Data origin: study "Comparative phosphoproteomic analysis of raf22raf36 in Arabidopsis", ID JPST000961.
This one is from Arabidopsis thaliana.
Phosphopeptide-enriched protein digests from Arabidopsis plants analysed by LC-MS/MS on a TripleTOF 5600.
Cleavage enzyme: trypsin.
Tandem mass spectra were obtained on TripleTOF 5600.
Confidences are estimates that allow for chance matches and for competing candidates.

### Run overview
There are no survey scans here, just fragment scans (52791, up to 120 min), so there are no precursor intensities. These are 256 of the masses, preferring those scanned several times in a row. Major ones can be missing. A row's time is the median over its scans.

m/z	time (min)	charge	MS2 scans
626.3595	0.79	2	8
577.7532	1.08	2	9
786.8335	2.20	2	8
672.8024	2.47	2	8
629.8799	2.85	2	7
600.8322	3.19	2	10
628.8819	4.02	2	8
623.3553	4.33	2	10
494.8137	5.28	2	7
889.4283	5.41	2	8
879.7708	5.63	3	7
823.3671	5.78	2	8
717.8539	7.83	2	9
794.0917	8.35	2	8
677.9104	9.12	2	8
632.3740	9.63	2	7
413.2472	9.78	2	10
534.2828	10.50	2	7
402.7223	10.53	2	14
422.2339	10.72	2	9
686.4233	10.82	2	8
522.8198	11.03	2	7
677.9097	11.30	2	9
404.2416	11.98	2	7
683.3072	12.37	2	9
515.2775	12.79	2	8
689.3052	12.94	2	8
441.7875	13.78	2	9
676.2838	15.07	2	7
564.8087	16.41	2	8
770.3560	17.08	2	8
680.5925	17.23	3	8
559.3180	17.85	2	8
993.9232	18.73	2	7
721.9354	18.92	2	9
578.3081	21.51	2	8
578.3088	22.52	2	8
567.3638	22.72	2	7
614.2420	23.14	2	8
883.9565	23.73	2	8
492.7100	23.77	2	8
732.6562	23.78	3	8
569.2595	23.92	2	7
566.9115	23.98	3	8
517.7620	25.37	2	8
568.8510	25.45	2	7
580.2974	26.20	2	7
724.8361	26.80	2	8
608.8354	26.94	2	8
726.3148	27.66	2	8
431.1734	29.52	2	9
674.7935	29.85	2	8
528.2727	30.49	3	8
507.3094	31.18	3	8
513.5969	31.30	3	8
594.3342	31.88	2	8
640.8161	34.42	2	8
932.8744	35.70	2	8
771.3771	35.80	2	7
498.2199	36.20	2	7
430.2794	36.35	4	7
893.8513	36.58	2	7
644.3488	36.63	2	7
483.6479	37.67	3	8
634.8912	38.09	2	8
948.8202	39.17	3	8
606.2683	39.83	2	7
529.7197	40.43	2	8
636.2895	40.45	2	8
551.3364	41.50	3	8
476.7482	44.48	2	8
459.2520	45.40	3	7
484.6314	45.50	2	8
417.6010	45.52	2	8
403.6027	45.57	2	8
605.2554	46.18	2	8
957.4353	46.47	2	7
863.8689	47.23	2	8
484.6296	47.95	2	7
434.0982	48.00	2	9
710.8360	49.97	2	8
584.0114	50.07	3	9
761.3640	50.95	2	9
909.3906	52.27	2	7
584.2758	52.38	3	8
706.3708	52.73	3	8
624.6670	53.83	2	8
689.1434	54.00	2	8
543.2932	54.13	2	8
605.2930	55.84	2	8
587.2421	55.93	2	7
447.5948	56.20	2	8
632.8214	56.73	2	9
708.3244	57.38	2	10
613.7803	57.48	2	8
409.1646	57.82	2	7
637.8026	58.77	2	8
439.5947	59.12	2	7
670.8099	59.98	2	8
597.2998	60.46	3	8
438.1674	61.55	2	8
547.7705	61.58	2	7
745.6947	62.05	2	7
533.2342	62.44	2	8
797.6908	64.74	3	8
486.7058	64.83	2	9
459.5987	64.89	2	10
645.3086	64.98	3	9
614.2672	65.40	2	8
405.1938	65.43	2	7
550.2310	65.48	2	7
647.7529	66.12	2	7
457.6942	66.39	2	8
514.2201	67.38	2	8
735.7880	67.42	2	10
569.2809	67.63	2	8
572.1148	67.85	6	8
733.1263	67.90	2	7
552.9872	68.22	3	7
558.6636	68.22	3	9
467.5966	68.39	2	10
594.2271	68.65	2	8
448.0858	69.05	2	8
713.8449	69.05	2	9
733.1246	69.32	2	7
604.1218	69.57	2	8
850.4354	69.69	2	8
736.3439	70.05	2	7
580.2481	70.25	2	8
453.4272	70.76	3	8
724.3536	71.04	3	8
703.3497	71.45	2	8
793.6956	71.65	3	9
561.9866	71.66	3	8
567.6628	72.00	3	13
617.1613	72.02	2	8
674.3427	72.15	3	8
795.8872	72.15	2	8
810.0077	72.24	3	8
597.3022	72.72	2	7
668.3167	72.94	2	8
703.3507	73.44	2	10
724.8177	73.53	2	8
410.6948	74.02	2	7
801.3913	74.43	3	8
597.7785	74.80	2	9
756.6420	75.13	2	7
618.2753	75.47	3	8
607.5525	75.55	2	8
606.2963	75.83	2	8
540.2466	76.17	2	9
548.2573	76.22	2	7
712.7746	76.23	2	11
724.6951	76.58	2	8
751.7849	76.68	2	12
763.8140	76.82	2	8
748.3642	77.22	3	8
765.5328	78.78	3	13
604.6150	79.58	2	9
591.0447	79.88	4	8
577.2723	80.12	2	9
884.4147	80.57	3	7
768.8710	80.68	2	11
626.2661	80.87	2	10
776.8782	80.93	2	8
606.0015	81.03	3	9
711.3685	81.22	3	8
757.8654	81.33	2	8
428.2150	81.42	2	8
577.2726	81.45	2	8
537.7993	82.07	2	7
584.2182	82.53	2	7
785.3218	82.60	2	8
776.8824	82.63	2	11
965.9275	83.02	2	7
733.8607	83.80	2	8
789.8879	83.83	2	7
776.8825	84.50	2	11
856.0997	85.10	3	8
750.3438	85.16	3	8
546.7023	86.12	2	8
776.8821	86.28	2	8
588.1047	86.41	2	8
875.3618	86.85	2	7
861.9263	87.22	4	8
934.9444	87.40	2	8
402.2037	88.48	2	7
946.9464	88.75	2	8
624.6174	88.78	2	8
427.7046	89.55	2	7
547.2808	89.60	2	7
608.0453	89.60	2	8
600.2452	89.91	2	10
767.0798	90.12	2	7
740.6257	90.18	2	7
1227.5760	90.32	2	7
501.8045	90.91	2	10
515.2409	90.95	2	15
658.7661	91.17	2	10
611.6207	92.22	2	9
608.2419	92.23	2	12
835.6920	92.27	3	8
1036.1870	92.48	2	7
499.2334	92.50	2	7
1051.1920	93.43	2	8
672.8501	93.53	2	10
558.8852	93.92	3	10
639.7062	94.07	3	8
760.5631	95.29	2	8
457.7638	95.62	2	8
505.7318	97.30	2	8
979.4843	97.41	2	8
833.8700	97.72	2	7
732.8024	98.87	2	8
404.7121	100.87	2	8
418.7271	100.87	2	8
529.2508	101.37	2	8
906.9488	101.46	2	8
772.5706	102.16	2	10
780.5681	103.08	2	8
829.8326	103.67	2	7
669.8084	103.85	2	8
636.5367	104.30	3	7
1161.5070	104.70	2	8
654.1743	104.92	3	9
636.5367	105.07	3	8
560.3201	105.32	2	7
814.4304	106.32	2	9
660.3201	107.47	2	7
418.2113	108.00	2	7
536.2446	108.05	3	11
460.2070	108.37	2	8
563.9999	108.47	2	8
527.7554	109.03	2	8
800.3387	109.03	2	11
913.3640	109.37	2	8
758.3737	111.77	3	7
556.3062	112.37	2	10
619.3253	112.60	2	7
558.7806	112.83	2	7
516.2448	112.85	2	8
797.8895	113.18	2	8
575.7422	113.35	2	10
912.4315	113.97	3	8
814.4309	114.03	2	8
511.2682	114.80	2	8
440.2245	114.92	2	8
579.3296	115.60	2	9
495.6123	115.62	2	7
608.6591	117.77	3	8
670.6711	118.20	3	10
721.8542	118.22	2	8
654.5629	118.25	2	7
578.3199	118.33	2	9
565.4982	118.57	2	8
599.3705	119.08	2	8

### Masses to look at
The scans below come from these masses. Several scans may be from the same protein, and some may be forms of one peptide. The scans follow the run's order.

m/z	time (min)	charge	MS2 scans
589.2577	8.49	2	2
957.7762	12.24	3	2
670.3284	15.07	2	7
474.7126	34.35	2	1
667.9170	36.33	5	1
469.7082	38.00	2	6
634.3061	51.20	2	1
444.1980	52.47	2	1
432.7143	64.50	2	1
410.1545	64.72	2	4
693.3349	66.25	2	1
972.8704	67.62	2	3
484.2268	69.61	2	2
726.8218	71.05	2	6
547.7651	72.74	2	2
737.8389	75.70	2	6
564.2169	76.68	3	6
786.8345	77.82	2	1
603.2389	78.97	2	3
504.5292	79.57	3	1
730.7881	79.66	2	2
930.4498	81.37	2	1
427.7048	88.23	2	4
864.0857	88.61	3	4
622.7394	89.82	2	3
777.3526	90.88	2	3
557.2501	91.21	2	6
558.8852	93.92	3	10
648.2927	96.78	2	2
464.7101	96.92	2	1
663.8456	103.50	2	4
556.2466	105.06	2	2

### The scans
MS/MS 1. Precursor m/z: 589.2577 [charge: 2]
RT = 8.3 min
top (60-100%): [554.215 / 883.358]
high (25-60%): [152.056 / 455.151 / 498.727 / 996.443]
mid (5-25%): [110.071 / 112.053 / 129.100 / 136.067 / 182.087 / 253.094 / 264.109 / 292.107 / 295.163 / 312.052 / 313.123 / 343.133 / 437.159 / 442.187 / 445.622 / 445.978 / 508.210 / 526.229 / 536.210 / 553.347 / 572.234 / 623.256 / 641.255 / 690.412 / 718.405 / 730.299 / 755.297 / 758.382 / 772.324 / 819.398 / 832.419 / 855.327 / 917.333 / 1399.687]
Best match: DHSDVSNQLY (99%)
Source protein: V-type proton ATPase subunit B2 (VHA-B2, Q9SZN1) (or a close relative)
Assigned peaks: y_2 at 295.163 | b_2 at 253.094 | b_4 at 455.151 | b_5 at 554.215 | b_6 at 641.255 | b_7 at 755.297 | b_8 at 883.358 | b_8++ at 442.187 | b_9 at 996.443 | b_9++ at 498.727 | b_5-H2O at 536.210 | a_5 at 526.229 | imm(H) at 110.071

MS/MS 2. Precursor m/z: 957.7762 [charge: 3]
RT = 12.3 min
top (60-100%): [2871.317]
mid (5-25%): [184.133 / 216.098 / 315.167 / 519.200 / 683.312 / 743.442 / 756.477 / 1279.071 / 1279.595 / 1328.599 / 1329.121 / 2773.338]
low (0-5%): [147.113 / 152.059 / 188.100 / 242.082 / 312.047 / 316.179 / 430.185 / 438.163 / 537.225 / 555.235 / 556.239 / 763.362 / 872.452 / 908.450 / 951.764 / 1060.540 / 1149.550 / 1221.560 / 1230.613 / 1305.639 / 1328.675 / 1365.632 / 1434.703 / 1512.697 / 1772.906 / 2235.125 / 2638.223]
Best match: SQVDGSTEQS[Phospho]PKLESASSTEPEELKK (65%); or SQVDGS[Phospho]TEQSPKLESASSTEPEELKK (10%); or SQVDGST[Phospho]EQSPKLESASSTEPEELKK (10%)
Source protein: Pre-mRNA-processing factor 39-1 (PRP39-1, Q93ZR3)
Assigned peaks, taking the likeliest candidate: y_1 at 147.113 | y_6 at 743.442 | y_7 at 872.452 | y_9 at 1060.540 | y_12 at 1305.639 | y_13 at 1434.703 | y_16 at 1772.906 | y_20++ at 1149.550 | y_22++ at 1221.560 | y_23++ at 1279.071 | y_24++ at 1328.599 | b_2 at 216.098 | b_3 at 315.167 | b_4 at 430.185 | y_24-H2O at 2638.223 | y_24-H3PO4++ at 1279.595 | b_6-H2O at 556.239 | a_2 at 188.100 | prec-H2O+++ at 951.764

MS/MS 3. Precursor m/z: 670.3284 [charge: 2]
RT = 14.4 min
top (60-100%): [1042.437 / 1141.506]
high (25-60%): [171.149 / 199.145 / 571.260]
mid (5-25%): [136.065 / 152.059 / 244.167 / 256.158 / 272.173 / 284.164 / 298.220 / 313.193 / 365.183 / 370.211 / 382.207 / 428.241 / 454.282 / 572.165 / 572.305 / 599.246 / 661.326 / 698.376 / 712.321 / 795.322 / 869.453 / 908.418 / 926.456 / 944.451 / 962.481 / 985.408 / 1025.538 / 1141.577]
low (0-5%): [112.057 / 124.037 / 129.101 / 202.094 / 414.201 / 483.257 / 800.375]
Best match: VVVGGSELTSS[Phospho]PK (85%); or VVVGGSELTS[Phospho]SPK (5%)
Source protein: Protein REDUCED CHLOROPLAST COVERAGE 2 (REC2, F4JKH6)
Assigned peaks, taking the likeliest candidate: y_2 at 244.167 | y_5 at 599.246 | y_6 at 712.321 | y_9 at 985.408 | y_10 at 1042.437 | y_11 at 1141.506 | y_11++ at 571.260 | b_2 at 199.145 | y_1-H2O at 129.101 | y_3-H3PO4 at 313.193 | y_10-H3PO4 at 944.451 | a_2 at 171.149 | prec-H2O++ at 661.326

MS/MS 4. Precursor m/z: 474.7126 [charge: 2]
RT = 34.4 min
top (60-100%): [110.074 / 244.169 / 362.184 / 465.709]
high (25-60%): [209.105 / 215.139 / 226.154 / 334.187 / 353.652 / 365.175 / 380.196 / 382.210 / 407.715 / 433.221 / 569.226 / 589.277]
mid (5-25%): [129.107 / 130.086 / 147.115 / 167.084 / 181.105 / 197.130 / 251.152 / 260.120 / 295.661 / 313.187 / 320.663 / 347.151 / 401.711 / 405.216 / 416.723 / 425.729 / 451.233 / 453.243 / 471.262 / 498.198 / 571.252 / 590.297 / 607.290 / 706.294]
Best match: ELHASS[Phospho]PK (95%)
Source protein: LOW protein: zinc finger CCCH domain protein (MYN8.5, Q9LV05)
Assigned peaks: y_1 at 147.115 | y_2 at 244.169 | y_4 at 498.198 | y_6 at 706.294 | y_6++ at 353.652 | b_3 at 380.196 | b_4 at 451.233 | y_1-NH3 at 130.086 | y_3-H3PO4 at 313.187 | y_5-H3PO4 at 471.262 | b_3-H2O at 362.184 | b_4-H2O at 433.221 | b_6-H3PO4 at 607.290 | a_2 at 215.139 | prec-H3PO4++ at 425.729 | prec-H2O++ at 465.709 | int HA at 209.105 | int LH at 251.152 | imm(H) at 110.074

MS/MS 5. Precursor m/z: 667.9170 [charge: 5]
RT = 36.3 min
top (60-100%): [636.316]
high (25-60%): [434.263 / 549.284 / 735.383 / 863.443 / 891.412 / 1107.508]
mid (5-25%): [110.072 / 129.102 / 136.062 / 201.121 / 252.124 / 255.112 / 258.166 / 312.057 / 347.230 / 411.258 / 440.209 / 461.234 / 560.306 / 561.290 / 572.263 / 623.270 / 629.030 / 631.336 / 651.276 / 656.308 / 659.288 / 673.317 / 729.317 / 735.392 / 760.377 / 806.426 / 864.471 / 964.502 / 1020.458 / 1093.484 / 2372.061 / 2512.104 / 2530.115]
Best match: KTDGSTTPAYAHGQHHSIFS[Phospho]PATGAVSDSSLK (45%); or KTDGSTT[Phospho]PAYAHGQHHSIFSPATGAVSDSSLK (15%); or KTDGS[Phospho]TTPAYAHGQHHSIFSPATGAVSDSSLK (10%); or KTDGSTTPAYAHGQHHS[Phospho]IFSPATGAVSDSSLK (5%)
Source protein: Phosphoenolpyruvate carboxykinase (ATP) 1 (PCK1, Q9T074), if the peptide is right
Assigned peaks, taking the likeliest candidate: y_3 at 347.230 | y_4 at 434.263 | y_5 at 549.284 | y_6 at 636.316 | y_7 at 735.392 | y_8 at 806.426 | y_9 at 863.443 | y_10 at 964.502 | b_22 at 2372.061 | b_24 at 2530.115 | y_1-H2O at 129.102 | b_6-H2O at 572.263 | b_7-H2O at 673.317 | b_20-H2O++ at 1093.484 | b_24-H2O at 2512.104 | imm(H) at 110.072

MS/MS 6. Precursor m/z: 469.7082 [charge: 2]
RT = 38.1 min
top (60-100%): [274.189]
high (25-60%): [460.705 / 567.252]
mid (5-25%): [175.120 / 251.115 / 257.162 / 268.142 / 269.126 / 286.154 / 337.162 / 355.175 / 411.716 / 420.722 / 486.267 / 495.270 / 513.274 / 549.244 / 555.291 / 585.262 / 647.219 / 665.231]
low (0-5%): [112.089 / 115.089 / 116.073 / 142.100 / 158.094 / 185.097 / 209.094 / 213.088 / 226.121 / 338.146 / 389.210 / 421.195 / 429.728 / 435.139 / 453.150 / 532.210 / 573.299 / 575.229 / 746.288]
Best match: ERS[Phospho]PDVR (99%)
Source protein: At1g80930/F23A5_23 (At1g80930, Q9SAG7)
Assigned peaks: y_1 at 175.120 | y_2 at 274.189 | y_3 at 389.210 | y_4 at 486.267 | b_2 at 286.154 | b_3 at 453.150 | b_5 at 665.231 | y_1-NH3 at 158.094 | y_2-NH3 at 257.162 | y_5-H3PO4 at 555.291 | b_2-H2O at 268.142 | b_2-NH3 at 269.126 | b_3-H3PO4 at 355.175 | b_3-H2O at 435.139 | b_5-H3PO4 at 567.252 | b_5-H2O at 647.219 | b_6-H2O at 746.288 | prec-H3PO4++ at 420.722 | prec-H2O++ at 460.705 | int PD at 213.088

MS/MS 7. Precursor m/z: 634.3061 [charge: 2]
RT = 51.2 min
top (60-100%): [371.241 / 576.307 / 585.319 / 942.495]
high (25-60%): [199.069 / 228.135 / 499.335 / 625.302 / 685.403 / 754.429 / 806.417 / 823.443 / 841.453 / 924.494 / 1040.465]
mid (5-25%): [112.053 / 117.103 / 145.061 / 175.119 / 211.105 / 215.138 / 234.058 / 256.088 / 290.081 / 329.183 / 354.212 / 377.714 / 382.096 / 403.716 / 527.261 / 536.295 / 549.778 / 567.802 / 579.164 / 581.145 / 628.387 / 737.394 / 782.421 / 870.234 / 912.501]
Best match: VQTSS[Phospho]GEKPVR (98%)
Source protein: Malate dehydrogenase 1, cytoplasmic (MDH1, P93819)
Assigned peaks: y_1 at 175.119 | y_3 at 371.241 | y_4 at 499.335 | y_5 at 628.387 | y_6 at 685.403 | y_9 at 1040.465 | b_2 at 228.135 | b_3 at 329.183 | y_3-NH3 at 354.212 | y_7-H3PO4 at 754.429 | y_7-H3PO4++ at 377.714 | y_8-H3PO4 at 841.453 | y_9-H3PO4 at 942.495 | b_2-NH3 at 211.105 | prec-H3PO4++ at 585.319 | prec-H2O++ at 625.302

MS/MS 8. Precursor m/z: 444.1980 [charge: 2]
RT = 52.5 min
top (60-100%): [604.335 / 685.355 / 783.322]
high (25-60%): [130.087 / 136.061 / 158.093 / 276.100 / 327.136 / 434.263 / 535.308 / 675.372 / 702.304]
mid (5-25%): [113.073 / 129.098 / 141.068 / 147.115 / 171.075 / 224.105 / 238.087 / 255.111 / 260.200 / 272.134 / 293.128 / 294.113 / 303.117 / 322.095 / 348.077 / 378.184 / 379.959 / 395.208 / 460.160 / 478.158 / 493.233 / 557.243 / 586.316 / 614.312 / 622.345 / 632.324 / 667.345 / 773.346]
Best match: NAS[Phospho]TSSLK (95%)
Source protein: L-lactate dehydrogenase (Q8LBD5)
Assigned peaks: y_1 at 147.115 | y_2 at 260.200 | y_4 at 434.263 | y_5 at 535.308 | y_6 at 702.304 | y_7 at 773.346 | y_1-NH3 at 130.087 | y_6-H3PO4 at 604.335 | y_7-H3PO4 at 675.372 | b_3-H3PO4 at 255.111 | a_2 at 158.093 | prec-H3PO4++ at 395.208

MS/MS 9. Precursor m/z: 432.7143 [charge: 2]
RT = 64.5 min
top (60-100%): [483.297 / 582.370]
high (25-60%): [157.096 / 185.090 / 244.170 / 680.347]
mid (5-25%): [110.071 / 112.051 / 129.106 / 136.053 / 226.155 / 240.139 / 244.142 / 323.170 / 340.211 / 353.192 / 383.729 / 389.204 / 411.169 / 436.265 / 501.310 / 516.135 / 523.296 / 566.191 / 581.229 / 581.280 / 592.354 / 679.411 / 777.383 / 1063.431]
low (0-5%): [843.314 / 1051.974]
Best match: SPVAVPS[Phospho]K (85%); or SPVAVS[Phospho]PK (10%)
Source protein: Gb|AAF18631.1 (Q9FG83)
Assigned peaks, taking the likeliest candidate: y_3 at 411.169 | y_5 at 581.280 | y_6 at 680.347 | y_7 at 777.383 | y_7++ at 389.204 | b_2 at 185.090 | y_5-H3PO4 at 483.297 | y_6-H3PO4 at 582.370 | y_7-H3PO4 at 679.411 | y_7-H3PO4++ at 340.211 | b_5-H2O at 436.265 | a_2 at 157.096 | prec-H3PO4++ at 383.729

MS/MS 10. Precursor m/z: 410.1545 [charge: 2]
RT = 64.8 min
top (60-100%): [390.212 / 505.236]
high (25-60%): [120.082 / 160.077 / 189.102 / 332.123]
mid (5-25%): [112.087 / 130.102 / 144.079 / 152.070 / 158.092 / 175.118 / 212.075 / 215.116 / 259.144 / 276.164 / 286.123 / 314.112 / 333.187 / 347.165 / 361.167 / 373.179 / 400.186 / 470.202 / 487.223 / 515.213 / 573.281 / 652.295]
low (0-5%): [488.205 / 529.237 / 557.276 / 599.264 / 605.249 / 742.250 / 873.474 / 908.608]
Best match: S[Phospho]FDGGTR (99%)
Source protein: Microtubule-associated protein 70-2 (MAP70.2, Q8L7S4) (or a close relative)
Assigned peaks: y_1 at 175.118 | y_2 at 276.164 | y_3 at 333.187 | y_4 at 390.212 | y_5 at 505.236 | y_6 at 652.295 | y_1-NH3 at 158.092 | y_2-NH3 at 259.144 | y_4-NH3 at 373.179 | y_5-H2O at 487.223 | y_5-NH3 at 488.205 | b_3-H3PO4 at 332.123 | prec-H3PO4++ at 361.167 | imm(R-NH3) at 112.087 | imm(F) at 120.082

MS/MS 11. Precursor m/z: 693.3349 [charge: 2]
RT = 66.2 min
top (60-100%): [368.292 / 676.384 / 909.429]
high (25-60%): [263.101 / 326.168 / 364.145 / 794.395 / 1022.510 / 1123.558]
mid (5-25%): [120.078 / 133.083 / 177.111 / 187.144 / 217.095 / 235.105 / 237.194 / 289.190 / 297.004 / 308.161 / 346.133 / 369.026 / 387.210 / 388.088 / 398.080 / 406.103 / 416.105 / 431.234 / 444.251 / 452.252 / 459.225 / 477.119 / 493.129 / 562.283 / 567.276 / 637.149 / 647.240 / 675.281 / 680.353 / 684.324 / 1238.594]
Best match: FDTIDNLDYAAK (99%)
Source protein: Oxygen-evolving enhancer protein 3-1, chloroplastic (PSBQ1, Q9XFT3)
Assigned peaks: y_3 at 289.190 | y_4 at 452.252 | y_5 at 567.276 | y_6 at 680.353 | y_7 at 794.395 | y_8 at 909.429 | y_9 at 1022.510 | y_10 at 1123.558 | y_10++ at 562.283 | y_11 at 1238.594 | b_2 at 263.101 | b_3 at 364.145 | b_4-H2O at 459.225 | a_2 at 235.105 | prec-H2O++ at 684.324 | imm(F) at 120.078

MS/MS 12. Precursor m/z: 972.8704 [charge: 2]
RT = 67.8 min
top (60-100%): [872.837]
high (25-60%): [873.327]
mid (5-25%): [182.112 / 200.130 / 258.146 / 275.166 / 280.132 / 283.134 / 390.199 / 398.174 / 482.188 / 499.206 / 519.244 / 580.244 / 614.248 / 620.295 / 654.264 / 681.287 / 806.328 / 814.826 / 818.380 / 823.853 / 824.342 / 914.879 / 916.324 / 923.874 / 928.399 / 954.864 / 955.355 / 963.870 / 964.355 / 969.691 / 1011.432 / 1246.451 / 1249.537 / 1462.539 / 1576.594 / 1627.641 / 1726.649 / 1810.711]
Best match: EAPANDTDNTS[Phospho]ETEDQK (75%); or EAPANDTDNT[Phospho]SETEDQK (20%)
Source protein: Protein REDUCED CHLOROPLAST COVERAGE 2 (REC2, F4JKH6)
Assigned peaks, taking the likeliest candidate: y_2 at 275.166 | y_3 at 390.199 | y_4 at 519.244 | y_5 at 620.295 | y_7 at 916.324 | y_10 at 1246.451 | y_12 at 1462.539 | y_13 at 1576.594 | y_15++ at 872.837 | y_2-NH3 at 258.146 | y_11-H3PO4 at 1249.537 | y_15-H2O at 1726.649 | y_15-H3PO4++ at 823.853 | b_3-H2O at 280.132 | b_6-H2O at 580.244 | b_7-H2O at 681.287 | prec-H3PO4++ at 923.874 | prec-H2O++ at 963.870 | prec-NH3++ at 964.355 | int PANDTD at 614.248

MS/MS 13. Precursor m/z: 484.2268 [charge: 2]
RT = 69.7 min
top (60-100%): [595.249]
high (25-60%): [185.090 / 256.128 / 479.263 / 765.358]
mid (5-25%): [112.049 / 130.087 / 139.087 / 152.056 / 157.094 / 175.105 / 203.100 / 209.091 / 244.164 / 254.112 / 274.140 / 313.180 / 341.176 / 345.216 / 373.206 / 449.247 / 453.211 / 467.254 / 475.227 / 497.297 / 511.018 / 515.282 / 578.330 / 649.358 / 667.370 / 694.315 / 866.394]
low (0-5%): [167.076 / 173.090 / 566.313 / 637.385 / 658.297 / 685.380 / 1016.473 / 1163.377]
Best match: TTAVPSS[Phospho]PK (95%)
Source protein: folate gamma-glutamyl hydrolase (AT9943_LOCUS5850, A0A7G2E3Y8)
Assigned peaks: y_2 at 244.164 | y_5 at 595.249 | y_6 at 694.315 | y_7 at 765.358 | y_8 at 866.394 | b_2 at 203.100 | b_3 at 274.140 | b_4 at 373.206 | y_1-NH3 at 130.087 | y_7-H3PO4 at 667.370 | b_2-H2O at 185.090 | b_3-H2O at 256.128 | a_2 at 175.105 | prec-H2O++ at 475.227 | int TA at 173.090

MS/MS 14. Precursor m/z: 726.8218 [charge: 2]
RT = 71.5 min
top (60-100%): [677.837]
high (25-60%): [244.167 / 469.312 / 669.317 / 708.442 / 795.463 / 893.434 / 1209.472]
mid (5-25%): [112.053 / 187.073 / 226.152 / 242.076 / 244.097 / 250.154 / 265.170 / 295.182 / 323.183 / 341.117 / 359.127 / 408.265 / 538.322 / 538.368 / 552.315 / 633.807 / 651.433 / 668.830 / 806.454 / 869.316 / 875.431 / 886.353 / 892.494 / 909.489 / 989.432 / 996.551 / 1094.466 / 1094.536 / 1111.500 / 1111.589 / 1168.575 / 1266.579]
Best match: DAGDSNSGLS[Phospho]PKPK (98%)
Source protein: Protein REDUCED CHLOROPLAST COVERAGE 2 (REC2, F4JKH6)
Assigned peaks: y_2 at 244.167 | y_4 at 469.312 | y_8 at 893.434 | y_10 at 1094.536 | y_12 at 1266.579 | y_12++ at 633.807 | y_13++ at 669.317 | b_2 at 187.073 | b_3 at 244.097 | b_4 at 359.127 | b_12 at 1209.472 | y_6-H3PO4 at 651.433 | y_7-H3PO4 at 708.442 | y_8-H3PO4 at 795.463 | y_8-H2O at 875.431 | y_10-H3PO4 at 996.551 | y_11-H3PO4 at 1111.589 | y_12-H3PO4 at 1168.575 | b_4-H2O at 341.117 | b_10-H3PO4 at 886.353 | b_12-H3PO4 at 1111.500 | prec-H3PO4++ at 677.837

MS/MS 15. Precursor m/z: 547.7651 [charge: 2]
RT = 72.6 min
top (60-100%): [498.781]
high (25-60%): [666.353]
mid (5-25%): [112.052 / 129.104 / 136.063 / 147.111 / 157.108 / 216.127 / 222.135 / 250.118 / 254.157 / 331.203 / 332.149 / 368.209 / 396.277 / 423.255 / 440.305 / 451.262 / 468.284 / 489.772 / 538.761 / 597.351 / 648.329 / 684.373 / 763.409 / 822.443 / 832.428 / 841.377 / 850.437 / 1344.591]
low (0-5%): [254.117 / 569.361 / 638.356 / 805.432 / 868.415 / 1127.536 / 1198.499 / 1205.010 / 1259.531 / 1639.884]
Best match: RPTLES[Phospho]PSK (90%); or RPTLESPS[Phospho]K (5%)
Source protein: non-specific serine/threonine protein kinase (At2g31010, A0A178VVL1)
Assigned peaks, taking the likeliest candidate: y_1 at 147.111 | y_3 at 331.203 | y_7 at 841.377 | b_2 at 254.157 | b_4 at 468.284 | y_2-H2O at 216.127 | b_4-NH3 at 451.262 | b_6-H3PO4 at 666.353 | b_7-H3PO4 at 763.409 | b_8-H3PO4 at 850.437 | prec-H3PO4++ at 498.781 | prec-H2O++ at 538.761

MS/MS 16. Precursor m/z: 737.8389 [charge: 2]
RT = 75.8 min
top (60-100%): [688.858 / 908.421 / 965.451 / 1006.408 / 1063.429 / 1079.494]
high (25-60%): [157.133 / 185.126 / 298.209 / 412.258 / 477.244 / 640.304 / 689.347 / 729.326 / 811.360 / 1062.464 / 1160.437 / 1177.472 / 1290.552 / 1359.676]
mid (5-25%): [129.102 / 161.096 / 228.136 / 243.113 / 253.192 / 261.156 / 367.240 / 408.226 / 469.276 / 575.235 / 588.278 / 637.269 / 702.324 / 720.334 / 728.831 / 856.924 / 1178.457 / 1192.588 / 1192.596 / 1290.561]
Best match: ALLNGPGNYS[Phospho]FNK (99%)
Source protein: Microtubule-associated protein 70-2 (MAP70.2, Q8L7S4)
Assigned peaks: y_2 at 261.156 | y_3 at 408.226 | y_8 at 1006.408 | y_9 at 1063.429 | y_10 at 1177.472 | y_11 at 1290.552 | y_12++ at 702.324 | b_2 at 185.126 | b_3 at 298.209 | b_4 at 412.258 | b_5 at 469.276 | y_1-H2O at 129.102 | y_4-H3PO4 at 477.244 | y_5-H3PO4 at 640.304 | y_8-H3PO4 at 908.421 | y_9-H3PO4 at 965.451 | y_10-H3PO4 at 1079.494 | y_10-NH3 at 1160.437 | y_11-H3PO4 at 1192.588 | y_11-NH3++ at 637.269 | a_2 at 157.133 | prec-H3PO4++ at 688.858 | prec-H2O++ at 728.831 | prec-NH3++ at 729.326 | int LN at 228.136

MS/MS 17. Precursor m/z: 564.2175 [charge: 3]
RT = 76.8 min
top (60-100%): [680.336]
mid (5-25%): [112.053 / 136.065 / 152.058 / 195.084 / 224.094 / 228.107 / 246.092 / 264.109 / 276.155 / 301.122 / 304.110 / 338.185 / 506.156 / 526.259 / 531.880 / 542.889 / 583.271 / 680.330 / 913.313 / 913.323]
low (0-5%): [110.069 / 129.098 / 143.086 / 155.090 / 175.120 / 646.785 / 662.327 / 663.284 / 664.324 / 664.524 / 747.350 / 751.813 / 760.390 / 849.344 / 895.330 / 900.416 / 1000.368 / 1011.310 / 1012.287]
Best match: YHGHS[Phospho]M[Oxidation]SDPGSTYR (55%); or YHGHSM[Oxidation]S[Phospho]DPGSTYR (30%)
Source protein: Pyruvate dehydrogenase E1 component subunit alpha-2, mitochondrial (IAR4, Q8H1Y0) (or a close relative)
Assigned peaks, taking the likeliest candidate: y_1 at 175.120 | y_2 at 338.185 | y_4 at 526.259 | y_6 at 680.336 | b_8 at 1011.310 | b_8++ at 506.156 | y_6-H2O at 662.327 | b_8-H3PO4 at 913.323 | prec-CH4SO+++ at 542.889 | imm(H) at 110.069

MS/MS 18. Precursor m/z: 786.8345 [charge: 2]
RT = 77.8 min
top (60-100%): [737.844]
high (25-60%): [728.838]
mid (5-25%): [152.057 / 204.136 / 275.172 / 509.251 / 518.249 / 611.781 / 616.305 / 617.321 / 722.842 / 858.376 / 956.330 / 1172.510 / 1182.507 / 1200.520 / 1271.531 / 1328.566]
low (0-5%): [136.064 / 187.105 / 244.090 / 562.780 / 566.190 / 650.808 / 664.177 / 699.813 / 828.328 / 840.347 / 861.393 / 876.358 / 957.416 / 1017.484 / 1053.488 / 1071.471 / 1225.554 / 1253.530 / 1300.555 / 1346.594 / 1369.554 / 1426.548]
Best match: SSS[Phospho]VDREDVGGEAGK (85%); or S[Phospho]SSVDREDVGGEAGK (10%)
Source protein: FIP1[V]-like protein (FIPS5, F4KDH9)
Assigned peaks, taking the likeliest candidate: y_2 at 204.136 | y_3 at 275.172 | y_6 at 518.249 | y_7 at 617.321 | y_9 at 861.393 | y_10 at 1017.484 | y_10++ at 509.251 | y_12++ at 616.305 | b_8 at 956.330 | b_13 at 1369.554 | b_14 at 1426.548 | y_2-NH3 at 187.105 | y_13-H3PO4++ at 650.808 | b_3-H3PO4 at 244.090 | b_8-H3PO4 at 858.376 | b_9-H3PO4 at 957.416 | b_11-H3PO4 at 1071.471 | b_12-H3PO4 at 1200.520 | b_13-H3PO4 at 1271.531 | b_14-H3PO4 at 1328.566 | prec-H3PO4++ at 737.844

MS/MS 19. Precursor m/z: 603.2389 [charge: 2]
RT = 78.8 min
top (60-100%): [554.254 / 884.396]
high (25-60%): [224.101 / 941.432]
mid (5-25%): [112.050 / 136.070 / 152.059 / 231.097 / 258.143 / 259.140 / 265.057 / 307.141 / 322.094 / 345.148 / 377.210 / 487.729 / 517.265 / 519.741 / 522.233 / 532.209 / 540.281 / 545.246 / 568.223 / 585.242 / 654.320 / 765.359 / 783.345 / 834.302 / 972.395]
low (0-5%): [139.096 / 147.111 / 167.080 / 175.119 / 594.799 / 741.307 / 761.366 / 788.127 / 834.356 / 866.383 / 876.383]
Best match: S[Phospho]PGTENYTEK (99%)
Source protein: LOW protein: zinc finger CCCH domain protein (MYN8.5, Q9LV05)
Assigned peaks: y_1 at 147.111 | y_3 at 377.210 | y_5 at 654.320 | y_6 at 783.345 | y_7 at 884.396 | y_8 at 941.432 | y_9++ at 519.741 | b_2 at 265.057 | y_2-H2O at 258.143 | y_7-H2O at 866.383 | b_2-H3PO4 at 167.080 | b_3-H3PO4 at 224.101 | prec-H3PO4++ at 554.254 | int TE at 231.097

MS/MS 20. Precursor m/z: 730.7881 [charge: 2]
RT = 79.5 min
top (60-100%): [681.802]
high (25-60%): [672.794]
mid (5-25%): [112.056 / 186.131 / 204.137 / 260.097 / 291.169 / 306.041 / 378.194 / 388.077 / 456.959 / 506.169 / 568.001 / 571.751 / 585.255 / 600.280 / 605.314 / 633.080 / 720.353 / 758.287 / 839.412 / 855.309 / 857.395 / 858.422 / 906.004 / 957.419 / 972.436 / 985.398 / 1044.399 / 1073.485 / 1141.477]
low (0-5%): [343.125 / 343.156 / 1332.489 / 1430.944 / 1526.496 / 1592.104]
Best match: YGS[Phospho]TDHDNLSSGK (95%); or YGST[Phospho]DHDNLSSGK (5%)
Source protein: Clathrin interactor EPSIN 1 (EPSIN1, Q8VY07)
Assigned peaks, taking the likeliest candidate: y_2 at 204.137 | y_3 at 291.169 | y_4 at 378.194 | y_6 at 605.314 | y_7 at 720.353 | y_8 at 857.395 | y_9 at 972.436 | y_10 at 1073.485 | y_8-H2O at 839.412 | y_11-H3PO4++ at 571.751 | b_7-H3PO4 at 758.287 | b_9-H3PO4 at 985.398 | prec-H3PO4++ at 681.802

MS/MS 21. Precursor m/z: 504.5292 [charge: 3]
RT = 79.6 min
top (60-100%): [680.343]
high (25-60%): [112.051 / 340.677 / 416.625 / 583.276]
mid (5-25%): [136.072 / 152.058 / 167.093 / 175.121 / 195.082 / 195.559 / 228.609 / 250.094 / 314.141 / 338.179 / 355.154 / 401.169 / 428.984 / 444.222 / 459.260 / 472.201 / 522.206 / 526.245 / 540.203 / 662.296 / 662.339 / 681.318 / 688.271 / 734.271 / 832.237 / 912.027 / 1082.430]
Best match: HGHS[Phospho]MSDPGSTYR (70%); or HGHSMS[Phospho]DPGSTYR (15%)
Source protein: Pyruvate dehydrogenase E1 component subunit alpha-2, mitochondrial (IAR4, Q8H1Y0) (or a close relative)
Assigned peaks, taking the likeliest candidate: y_1 at 175.121 | y_2 at 338.179 | y_5 at 583.276 | y_6 at 680.343 | y_6++ at 340.677 | b_7 at 832.237 | b_7++ at 416.625 | b_3-H2O at 314.141 | b_4-H3PO4 at 401.169 | b_7-H3PO4 at 734.271 | a_2 at 167.093

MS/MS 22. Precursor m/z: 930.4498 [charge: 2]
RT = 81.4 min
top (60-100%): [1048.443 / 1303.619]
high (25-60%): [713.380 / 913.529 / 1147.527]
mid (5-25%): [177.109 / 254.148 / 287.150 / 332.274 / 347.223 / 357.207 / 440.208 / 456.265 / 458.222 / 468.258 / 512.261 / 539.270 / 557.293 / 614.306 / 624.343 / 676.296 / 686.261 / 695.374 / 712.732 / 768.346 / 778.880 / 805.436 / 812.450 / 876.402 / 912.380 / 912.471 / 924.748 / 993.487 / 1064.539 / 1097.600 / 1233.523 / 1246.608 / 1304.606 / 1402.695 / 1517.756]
Best match: ASLADVGVVGDLSNEDGNK (90%)
Source protein: Clathrin interactor EPSIN 1 (EPSIN1, Q8VY07)
Assigned peaks: y_6 at 676.296 | y_8 at 876.402 | y_10 at 1048.443 | y_11 at 1147.527 | y_12 at 1246.608 | y_13 at 1303.619 | y_14 at 1402.695 | b_5 at 458.222 | b_6 at 557.293 | b_7 at 614.306 | b_8 at 713.380 | b_9 at 812.450 | b_12 at 1097.600 | b_3-H2O at 254.148 | b_5-H2O at 440.208 | b_8-H2O at 695.374

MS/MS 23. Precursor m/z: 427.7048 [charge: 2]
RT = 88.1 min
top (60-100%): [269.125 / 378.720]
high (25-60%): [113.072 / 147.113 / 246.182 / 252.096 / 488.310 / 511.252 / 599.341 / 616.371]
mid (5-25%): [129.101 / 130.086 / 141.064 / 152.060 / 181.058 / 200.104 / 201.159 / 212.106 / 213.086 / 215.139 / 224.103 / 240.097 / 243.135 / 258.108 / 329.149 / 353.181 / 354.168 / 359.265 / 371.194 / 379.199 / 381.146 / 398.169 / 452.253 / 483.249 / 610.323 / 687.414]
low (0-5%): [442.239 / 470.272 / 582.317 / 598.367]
Best match: S[Phospho]AQELVK (99%)
Source protein: Phosphoenolpyruvate carboxylase 3 (PPC3, Q84VW9)
Assigned peaks: y_1 at 147.113 | y_2 at 246.182 | y_3 at 359.265 | y_4 at 488.310 | y_5 at 616.371 | y_6 at 687.414 | y_1-H2O at 129.101 | y_1-NH3 at 130.086 | y_5-NH3 at 599.341 | b_2-H3PO4 at 141.064 | b_3-H3PO4 at 269.125 | b_4-H3PO4 at 398.169 | b_5-H3PO4 at 511.252 | b_6-H3PO4 at 610.323 | prec-H3PO4++ at 378.720 | int AQ at 200.104 | int EL-CO at 215.139 | int QE-H2O at 240.097 | int EL at 243.135 | int QE at 258.108 | int AQE at 329.149 | int QEL-H2O at 353.181 | int QEL at 371.194

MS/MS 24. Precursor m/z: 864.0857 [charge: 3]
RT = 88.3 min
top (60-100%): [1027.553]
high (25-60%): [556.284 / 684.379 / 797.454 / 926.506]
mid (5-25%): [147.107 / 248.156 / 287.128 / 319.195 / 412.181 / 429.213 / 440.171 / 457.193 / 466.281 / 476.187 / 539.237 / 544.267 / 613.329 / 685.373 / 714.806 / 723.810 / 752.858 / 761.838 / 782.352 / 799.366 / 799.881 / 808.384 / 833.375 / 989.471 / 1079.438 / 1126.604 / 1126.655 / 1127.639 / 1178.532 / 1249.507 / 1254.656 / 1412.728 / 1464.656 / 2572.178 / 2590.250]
Best match: GDANVVEC[Carbamidomethyl]SFVASQVTELAFFATK (99%)
Source protein: Malate dehydrogenase 2, peroxisomal (PMDH2, Q9ZP05)
Assigned peaks: y_2 at 248.156 | y_3 at 319.195 | y_5 at 613.329 | y_6 at 684.379 | y_7 at 797.454 | y_8 at 926.506 | y_9 at 1027.553 | y_10 at 1126.604 | y_11 at 1254.656 | y_13 at 1412.728 | b_6 at 556.284 | b_10 at 1079.438 | b_11 at 1178.532 | b_14 at 1464.656 | b_5-NH3 at 440.171 | b_6-NH3 at 539.237 | prec at 2590.250

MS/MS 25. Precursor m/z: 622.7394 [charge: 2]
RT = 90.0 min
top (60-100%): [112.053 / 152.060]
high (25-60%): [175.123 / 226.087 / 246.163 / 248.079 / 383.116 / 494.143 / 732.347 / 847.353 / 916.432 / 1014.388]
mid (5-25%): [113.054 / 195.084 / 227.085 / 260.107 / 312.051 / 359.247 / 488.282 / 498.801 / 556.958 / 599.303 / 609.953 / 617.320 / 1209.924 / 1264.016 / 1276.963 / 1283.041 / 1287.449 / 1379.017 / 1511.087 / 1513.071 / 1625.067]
Best match: ETS[Phospho]DDEELAR (80%); or ET[Phospho]SDDEELAR (15%)
Source protein: At1g80930/F23A5_23 (At1g80930, Q9SAG7)
Assigned peaks, taking the likeliest candidate: y_3 at 359.247 | y_4 at 488.282 | y_5 at 617.320 | y_6 at 732.347 | y_8 at 1014.388 | y_5-H2O at 599.303

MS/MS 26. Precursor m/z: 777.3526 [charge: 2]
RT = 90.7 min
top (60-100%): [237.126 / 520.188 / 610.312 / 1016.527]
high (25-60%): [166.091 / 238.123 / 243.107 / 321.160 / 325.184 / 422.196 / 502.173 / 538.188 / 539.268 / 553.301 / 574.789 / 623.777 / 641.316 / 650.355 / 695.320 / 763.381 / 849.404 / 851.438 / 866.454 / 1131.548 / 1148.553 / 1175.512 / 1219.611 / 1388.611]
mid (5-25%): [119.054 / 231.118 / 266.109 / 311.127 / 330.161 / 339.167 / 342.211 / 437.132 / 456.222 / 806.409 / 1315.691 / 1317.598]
Best match: S[Phospho]APTTPINQNAAAAF (90%)
Source protein: Phosphoenolpyruvate carboxykinase (ATP) 1 (PCK1, Q9T074)
Assigned peaks: y_2 at 237.126 | y_10 at 1016.527 | y_13 at 1315.691 | b_5 at 538.188 | b_11 at 1175.512 | b_13 at 1317.598 | b_14 at 1388.611 | b_3-H3PO4 at 238.123 | b_4-H3PO4 at 339.167 | b_5-H2O at 520.188 | b_7-H3PO4 at 650.355 | b_12-H3PO4 at 1148.553 | b_13-H3PO4 at 1219.611

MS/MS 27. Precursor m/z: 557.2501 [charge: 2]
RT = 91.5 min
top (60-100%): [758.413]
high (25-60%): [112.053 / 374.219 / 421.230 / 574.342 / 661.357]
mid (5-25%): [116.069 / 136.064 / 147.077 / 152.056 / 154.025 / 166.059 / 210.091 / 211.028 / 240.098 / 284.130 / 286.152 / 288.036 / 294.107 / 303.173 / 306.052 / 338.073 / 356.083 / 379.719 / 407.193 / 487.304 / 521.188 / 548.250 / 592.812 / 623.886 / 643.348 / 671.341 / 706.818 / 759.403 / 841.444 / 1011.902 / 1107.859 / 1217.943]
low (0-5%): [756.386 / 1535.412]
Best match: SST[Phospho]PSSLAQR (95%)
Source protein: Protein REDUCED CHLOROPLAST COVERAGE 2 (REC2, F4JKH6)
Assigned peaks: y_2 at 303.173 | y_3 at 374.219 | y_4 at 487.304 | y_5 at 574.342 | y_6 at 661.357 | y_7 at 758.413 | y_7++ at 379.719 | b_3 at 356.083 | y_2-NH3 at 286.152 | y_6-H2O at 643.348 | y_8-H3PO4 at 841.444 | y_8-H3PO4++ at 421.230 | b_3-H2O at 338.073 | a_2 at 147.077 | prec-H2O++ at 548.250

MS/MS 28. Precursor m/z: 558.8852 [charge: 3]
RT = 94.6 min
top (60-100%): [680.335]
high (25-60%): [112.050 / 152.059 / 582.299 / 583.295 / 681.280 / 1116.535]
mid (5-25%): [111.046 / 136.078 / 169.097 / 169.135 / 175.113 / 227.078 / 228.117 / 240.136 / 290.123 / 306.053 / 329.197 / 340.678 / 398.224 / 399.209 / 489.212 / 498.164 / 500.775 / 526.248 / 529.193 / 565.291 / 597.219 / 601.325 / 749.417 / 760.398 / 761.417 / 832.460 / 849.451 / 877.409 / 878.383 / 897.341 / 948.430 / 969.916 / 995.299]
Best match: YHGHS[Phospho]MSDPGSTYR (35%); or YHGHSMS[Phospho]DPGSTYR (25%)
Source protein: Pyruvate dehydrogenase E1 component subunit alpha-2, mitochondrial (IAR4, Q8H1Y0) (or a close relative), if the peptide is right
Assigned peaks, taking the likeliest candidate: y_5 at 583.295 | y_6 at 680.335 | y_6++ at 340.678 | b_8 at 995.299 | b_8++ at 498.164 | y_5-H2O at 565.291 | b_8-H3PO4 at 897.341 | imm(Y) at 136.078

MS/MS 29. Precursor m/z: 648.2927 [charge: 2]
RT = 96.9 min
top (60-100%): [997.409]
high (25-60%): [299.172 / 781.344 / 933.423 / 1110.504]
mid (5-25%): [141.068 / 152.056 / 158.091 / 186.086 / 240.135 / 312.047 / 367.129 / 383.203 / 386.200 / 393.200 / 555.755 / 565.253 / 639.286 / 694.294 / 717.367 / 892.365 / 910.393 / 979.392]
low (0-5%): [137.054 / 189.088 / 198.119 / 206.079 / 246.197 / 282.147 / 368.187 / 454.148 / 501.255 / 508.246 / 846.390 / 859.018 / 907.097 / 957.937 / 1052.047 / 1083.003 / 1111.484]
Best match: NALSESEGDM[Oxidation]VK (99%)
Source protein: Polyprotein of EF-Ts, chloroplastic (PETs, Q9SZD6)
Assigned peaks: y_4 at 508.246 | y_6 at 694.294 | y_7 at 781.344 | y_8 at 910.393 | y_9 at 997.409 | y_10 at 1110.504 | y_10++ at 555.755 | b_2 at 186.086 | b_3 at 299.172 | b_4 at 386.200 | y_8-CH4SO at 846.390 | y_8-H2O at 892.365 | y_9-CH4SO at 933.423 | y_9-H2O at 979.392 | b_3-NH3 at 282.147 | b_4-H2O at 368.187 | a_2 at 158.091 | prec-H2O++ at 639.286

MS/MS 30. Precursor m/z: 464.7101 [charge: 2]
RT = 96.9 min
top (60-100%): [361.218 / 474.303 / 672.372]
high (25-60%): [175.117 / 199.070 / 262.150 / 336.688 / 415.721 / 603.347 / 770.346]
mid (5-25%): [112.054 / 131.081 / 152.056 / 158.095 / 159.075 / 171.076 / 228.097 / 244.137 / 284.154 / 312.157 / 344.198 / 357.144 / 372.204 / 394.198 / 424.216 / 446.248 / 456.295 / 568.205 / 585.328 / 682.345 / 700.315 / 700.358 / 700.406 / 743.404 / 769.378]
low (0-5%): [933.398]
Best match: SAS[Phospho]EIVSR (99%)
Source protein: Chromatin structure-remodeling complex protein SYD (SYD, F4IHS2)
Assigned peaks: y_1 at 175.117 | y_2 at 262.150 | y_3 at 361.218 | y_4 at 474.303 | y_5 at 603.347 | y_6 at 770.346 | b_2 at 159.075 | b_5 at 568.205 | y_1-NH3 at 158.095 | y_2-H2O at 244.137 | y_3-NH3 at 344.198 | y_4-H2O at 456.295 | y_5-H2O at 585.328 | y_6-H3PO4 at 672.372 | y_6-H3PO4++ at 336.688 | y_7-H3PO4 at 743.404 | y_7-H3PO4++ at 372.204 | b_3-H3PO4 at 228.097 | b_4-H3PO4 at 357.144 | a_2 at 131.081 | prec-H3PO4++ at 415.721

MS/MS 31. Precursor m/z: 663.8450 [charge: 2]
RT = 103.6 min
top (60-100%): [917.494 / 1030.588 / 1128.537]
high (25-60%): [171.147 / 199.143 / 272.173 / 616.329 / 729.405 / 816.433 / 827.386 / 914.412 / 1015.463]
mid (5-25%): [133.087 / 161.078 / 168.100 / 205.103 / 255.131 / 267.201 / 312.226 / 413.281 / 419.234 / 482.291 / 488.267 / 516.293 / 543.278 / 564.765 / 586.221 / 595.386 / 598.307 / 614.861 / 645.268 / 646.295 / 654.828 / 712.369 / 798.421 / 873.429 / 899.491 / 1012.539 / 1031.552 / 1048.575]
Best match: VVLTSLQS[Phospho]FPR (99%)
Source protein: Exocyst complex component SEC5B (SEC5B, F4HWE6)
Assigned peaks: y_2 at 272.173 | y_3 at 419.234 | y_6 at 827.386 | y_7 at 914.412 | y_8 at 1015.463 | y_9 at 1128.537 | y_9++ at 564.765 | b_2 at 199.143 | b_3 at 312.226 | b_4 at 413.281 | y_4-H3PO4 at 488.267 | y_5-H3PO4 at 616.329 | y_6-H3PO4 at 729.405 | y_7-H3PO4 at 816.433 | y_8-H3PO4 at 917.494 | y_9-H3PO4 at 1030.588 | b_5-H2O at 482.291 | b_6-H2O at 595.386 | a_2 at 171.147 | prec-H3PO4++ at 614.861 | prec-H2O++ at 654.828

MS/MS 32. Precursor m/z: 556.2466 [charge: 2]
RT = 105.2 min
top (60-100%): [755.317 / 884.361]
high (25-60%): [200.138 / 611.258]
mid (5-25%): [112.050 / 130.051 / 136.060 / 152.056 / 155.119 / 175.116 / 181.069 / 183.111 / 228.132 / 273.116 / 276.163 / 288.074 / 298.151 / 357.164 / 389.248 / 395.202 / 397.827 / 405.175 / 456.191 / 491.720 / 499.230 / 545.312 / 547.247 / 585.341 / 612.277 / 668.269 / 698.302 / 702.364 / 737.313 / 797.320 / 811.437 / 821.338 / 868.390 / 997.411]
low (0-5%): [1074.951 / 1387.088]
Best match: NISC[Glutathione]LTR (90%)
Source protein: Malate dehydrogenase 1, cytoplasmic (MDH1, P93819)
Assigned peaks: y_1 at 175.116 | y_2 at 276.163 | y_3 at 389.248 | y_4 at 797.320 | y_5 at 884.361 | y_6++ at 499.230 | b_2 at 228.132 | a_2 at 200.138 | prec-H2O++ at 547.247

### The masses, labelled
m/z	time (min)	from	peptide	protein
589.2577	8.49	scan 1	DHSDVSNQLY	VHA-B2 (or a close relative)
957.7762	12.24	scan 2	SQVDGSTEQS[Phospho]PKLESASSTEPEELKK (site uncertain)	PRP39-1
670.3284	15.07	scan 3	VVVGGSELTSS[Phospho]PK (site uncertain)	REC2
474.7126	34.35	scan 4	ELHASS[Phospho]PK	MYN8.5
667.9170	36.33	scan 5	KTDGSTTPAYAHGQHHSIFS[Phospho]PATGAVSDSSLK (only a guess)	PCK1, if the peptide is right
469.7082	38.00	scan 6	ERS[Phospho]PDVR	At1g80930/F23A5_23 (Q9SAG7)
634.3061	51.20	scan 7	VQTSS[Phospho]GEKPVR	MDH1
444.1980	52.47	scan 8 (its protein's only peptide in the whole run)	NAS[Phospho]TSSLK	L-lactate dehydrogenase (Q8LBD5) (rests on one peptide)
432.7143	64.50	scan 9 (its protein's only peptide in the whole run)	SPVAVPS[Phospho]K	Gb|AAF18631.1 (Q9FG83) (rests on one peptide)
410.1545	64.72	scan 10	S[Phospho]FDGGTR	MAP70.2 (or a close relative)
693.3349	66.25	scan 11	FDTIDNLDYAAK	PSBQ1
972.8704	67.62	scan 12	EAPANDTDNTS[Phospho]ETEDQK (site uncertain)	REC2
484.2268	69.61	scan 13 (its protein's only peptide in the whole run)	TTAVPSS[Phospho]PK	folate gamma-glutamyl hydrolase (A0A7G2E3Y8) (rests on one peptide)
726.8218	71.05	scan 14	DAGDSNSGLS[Phospho]PKPK	REC2
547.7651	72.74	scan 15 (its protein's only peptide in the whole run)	RPTLES[Phospho]PSK (site uncertain)	non-specific serine/threonine protein kinase (A0A178VVL1) (rests on one peptide)
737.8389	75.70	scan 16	ALLNGPGNYS[Phospho]FNK	MAP70.2
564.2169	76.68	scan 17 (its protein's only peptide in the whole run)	YHGHS[Phospho]M[Oxidation]SDPGSTYR (site uncertain)	IAR4 (or a close relative) (rests on one peptide)
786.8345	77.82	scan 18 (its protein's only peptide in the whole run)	SSS[Phospho]VDREDVGGEAGK (site uncertain)	FIPS5 (rests on one peptide)
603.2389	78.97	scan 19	S[Phospho]PGTENYTEK	MYN8.5
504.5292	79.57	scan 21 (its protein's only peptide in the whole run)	HGHS[Phospho]MSDPGSTYR (site uncertain)	IAR4 (or a close relative) (rests on one peptide)
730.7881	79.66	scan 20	YGS[Phospho]TDHDNLSSGK (site uncertain)	EPSIN1
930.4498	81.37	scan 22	ASLADVGVVGDLSNEDGNK	EPSIN1
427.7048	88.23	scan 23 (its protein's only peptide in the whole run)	S[Phospho]AQELVK	PPC3 (rests on one peptide)
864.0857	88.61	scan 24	GDANVVEC[Carbamidomethyl]SFVASQVTELAFFATK	PMDH2
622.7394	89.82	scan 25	ETS[Phospho]DDEELAR (site uncertain)	At1g80930/F23A5_23 (Q9SAG7)
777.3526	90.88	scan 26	S[Phospho]APTTPINQNAAAAF	PCK1
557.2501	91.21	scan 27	SST[Phospho]PSSLAQR	REC2
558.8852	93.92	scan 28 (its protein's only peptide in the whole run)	YHGHS[Phospho]MSDPGSTYR (only a guess)	IAR4 (or a close relative), if the peptide is right (rests on one peptide)
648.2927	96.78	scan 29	NALSESEGDM[Oxidation]VK	PETs
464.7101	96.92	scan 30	SAS[Phospho]EIVSR	SYD
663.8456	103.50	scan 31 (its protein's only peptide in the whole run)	VVLTSLQS[Phospho]FPR	SEC5B (rests on one peptide)
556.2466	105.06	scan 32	NISC[Glutathione]LTR	MDH1

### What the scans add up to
- Scans 3, 12, 14 and 27: 4 peptides of Protein REDUCED CHLOROPLAST COVERAGE 2 (REC2, F4JKH6). These scans cover residues 156-169, 533-542, 643-659 and 1443-1455 of its 1819 residues.
- Scans 4 and 19: 2 peptides of LOW protein: zinc finger CCCH domain protein (MYN8.5, Q9LV05). These scans cover residues 184-193 and 825-832 of its 1181 residues.
- Scans 6 and 25: 2 peptides of At1g80930/F23A5_23 (At1g80930, Q9SAG7). These scans cover residues 23-29 and 78-87 of its 900 residues.
- Scans 7 and 32: 2 peptides of Malate dehydrogenase 1, cytoplasmic (MDH1, P93819). These scans cover residues 152-158 and 201-211 of its 332 residues.
- Scans 10 and 16: 2 peptides of Microtubule-associated protein 70-2 (MAP70.2, Q8L7S4). These scans cover residues 464-470 and 477-489 of its 634 residues. 1 of the peptides could also come from a close relative.
- Scans 17 and 21: 2 peptides of Pyruvate dehydrogenase E1 component subunit alpha-2, mitochondrial (IAR4, Q8H1Y0). These scans cover residues 292-305 of its 393 residues. Each could also come from a close relative. Scan 28 may belong here too.
- Scans 20 and 22: 2 peptides of Clathrin interactor EPSIN 1 (EPSIN1, Q8VY07). These scans cover residues 232-244 and 481-499 of its 560 residues.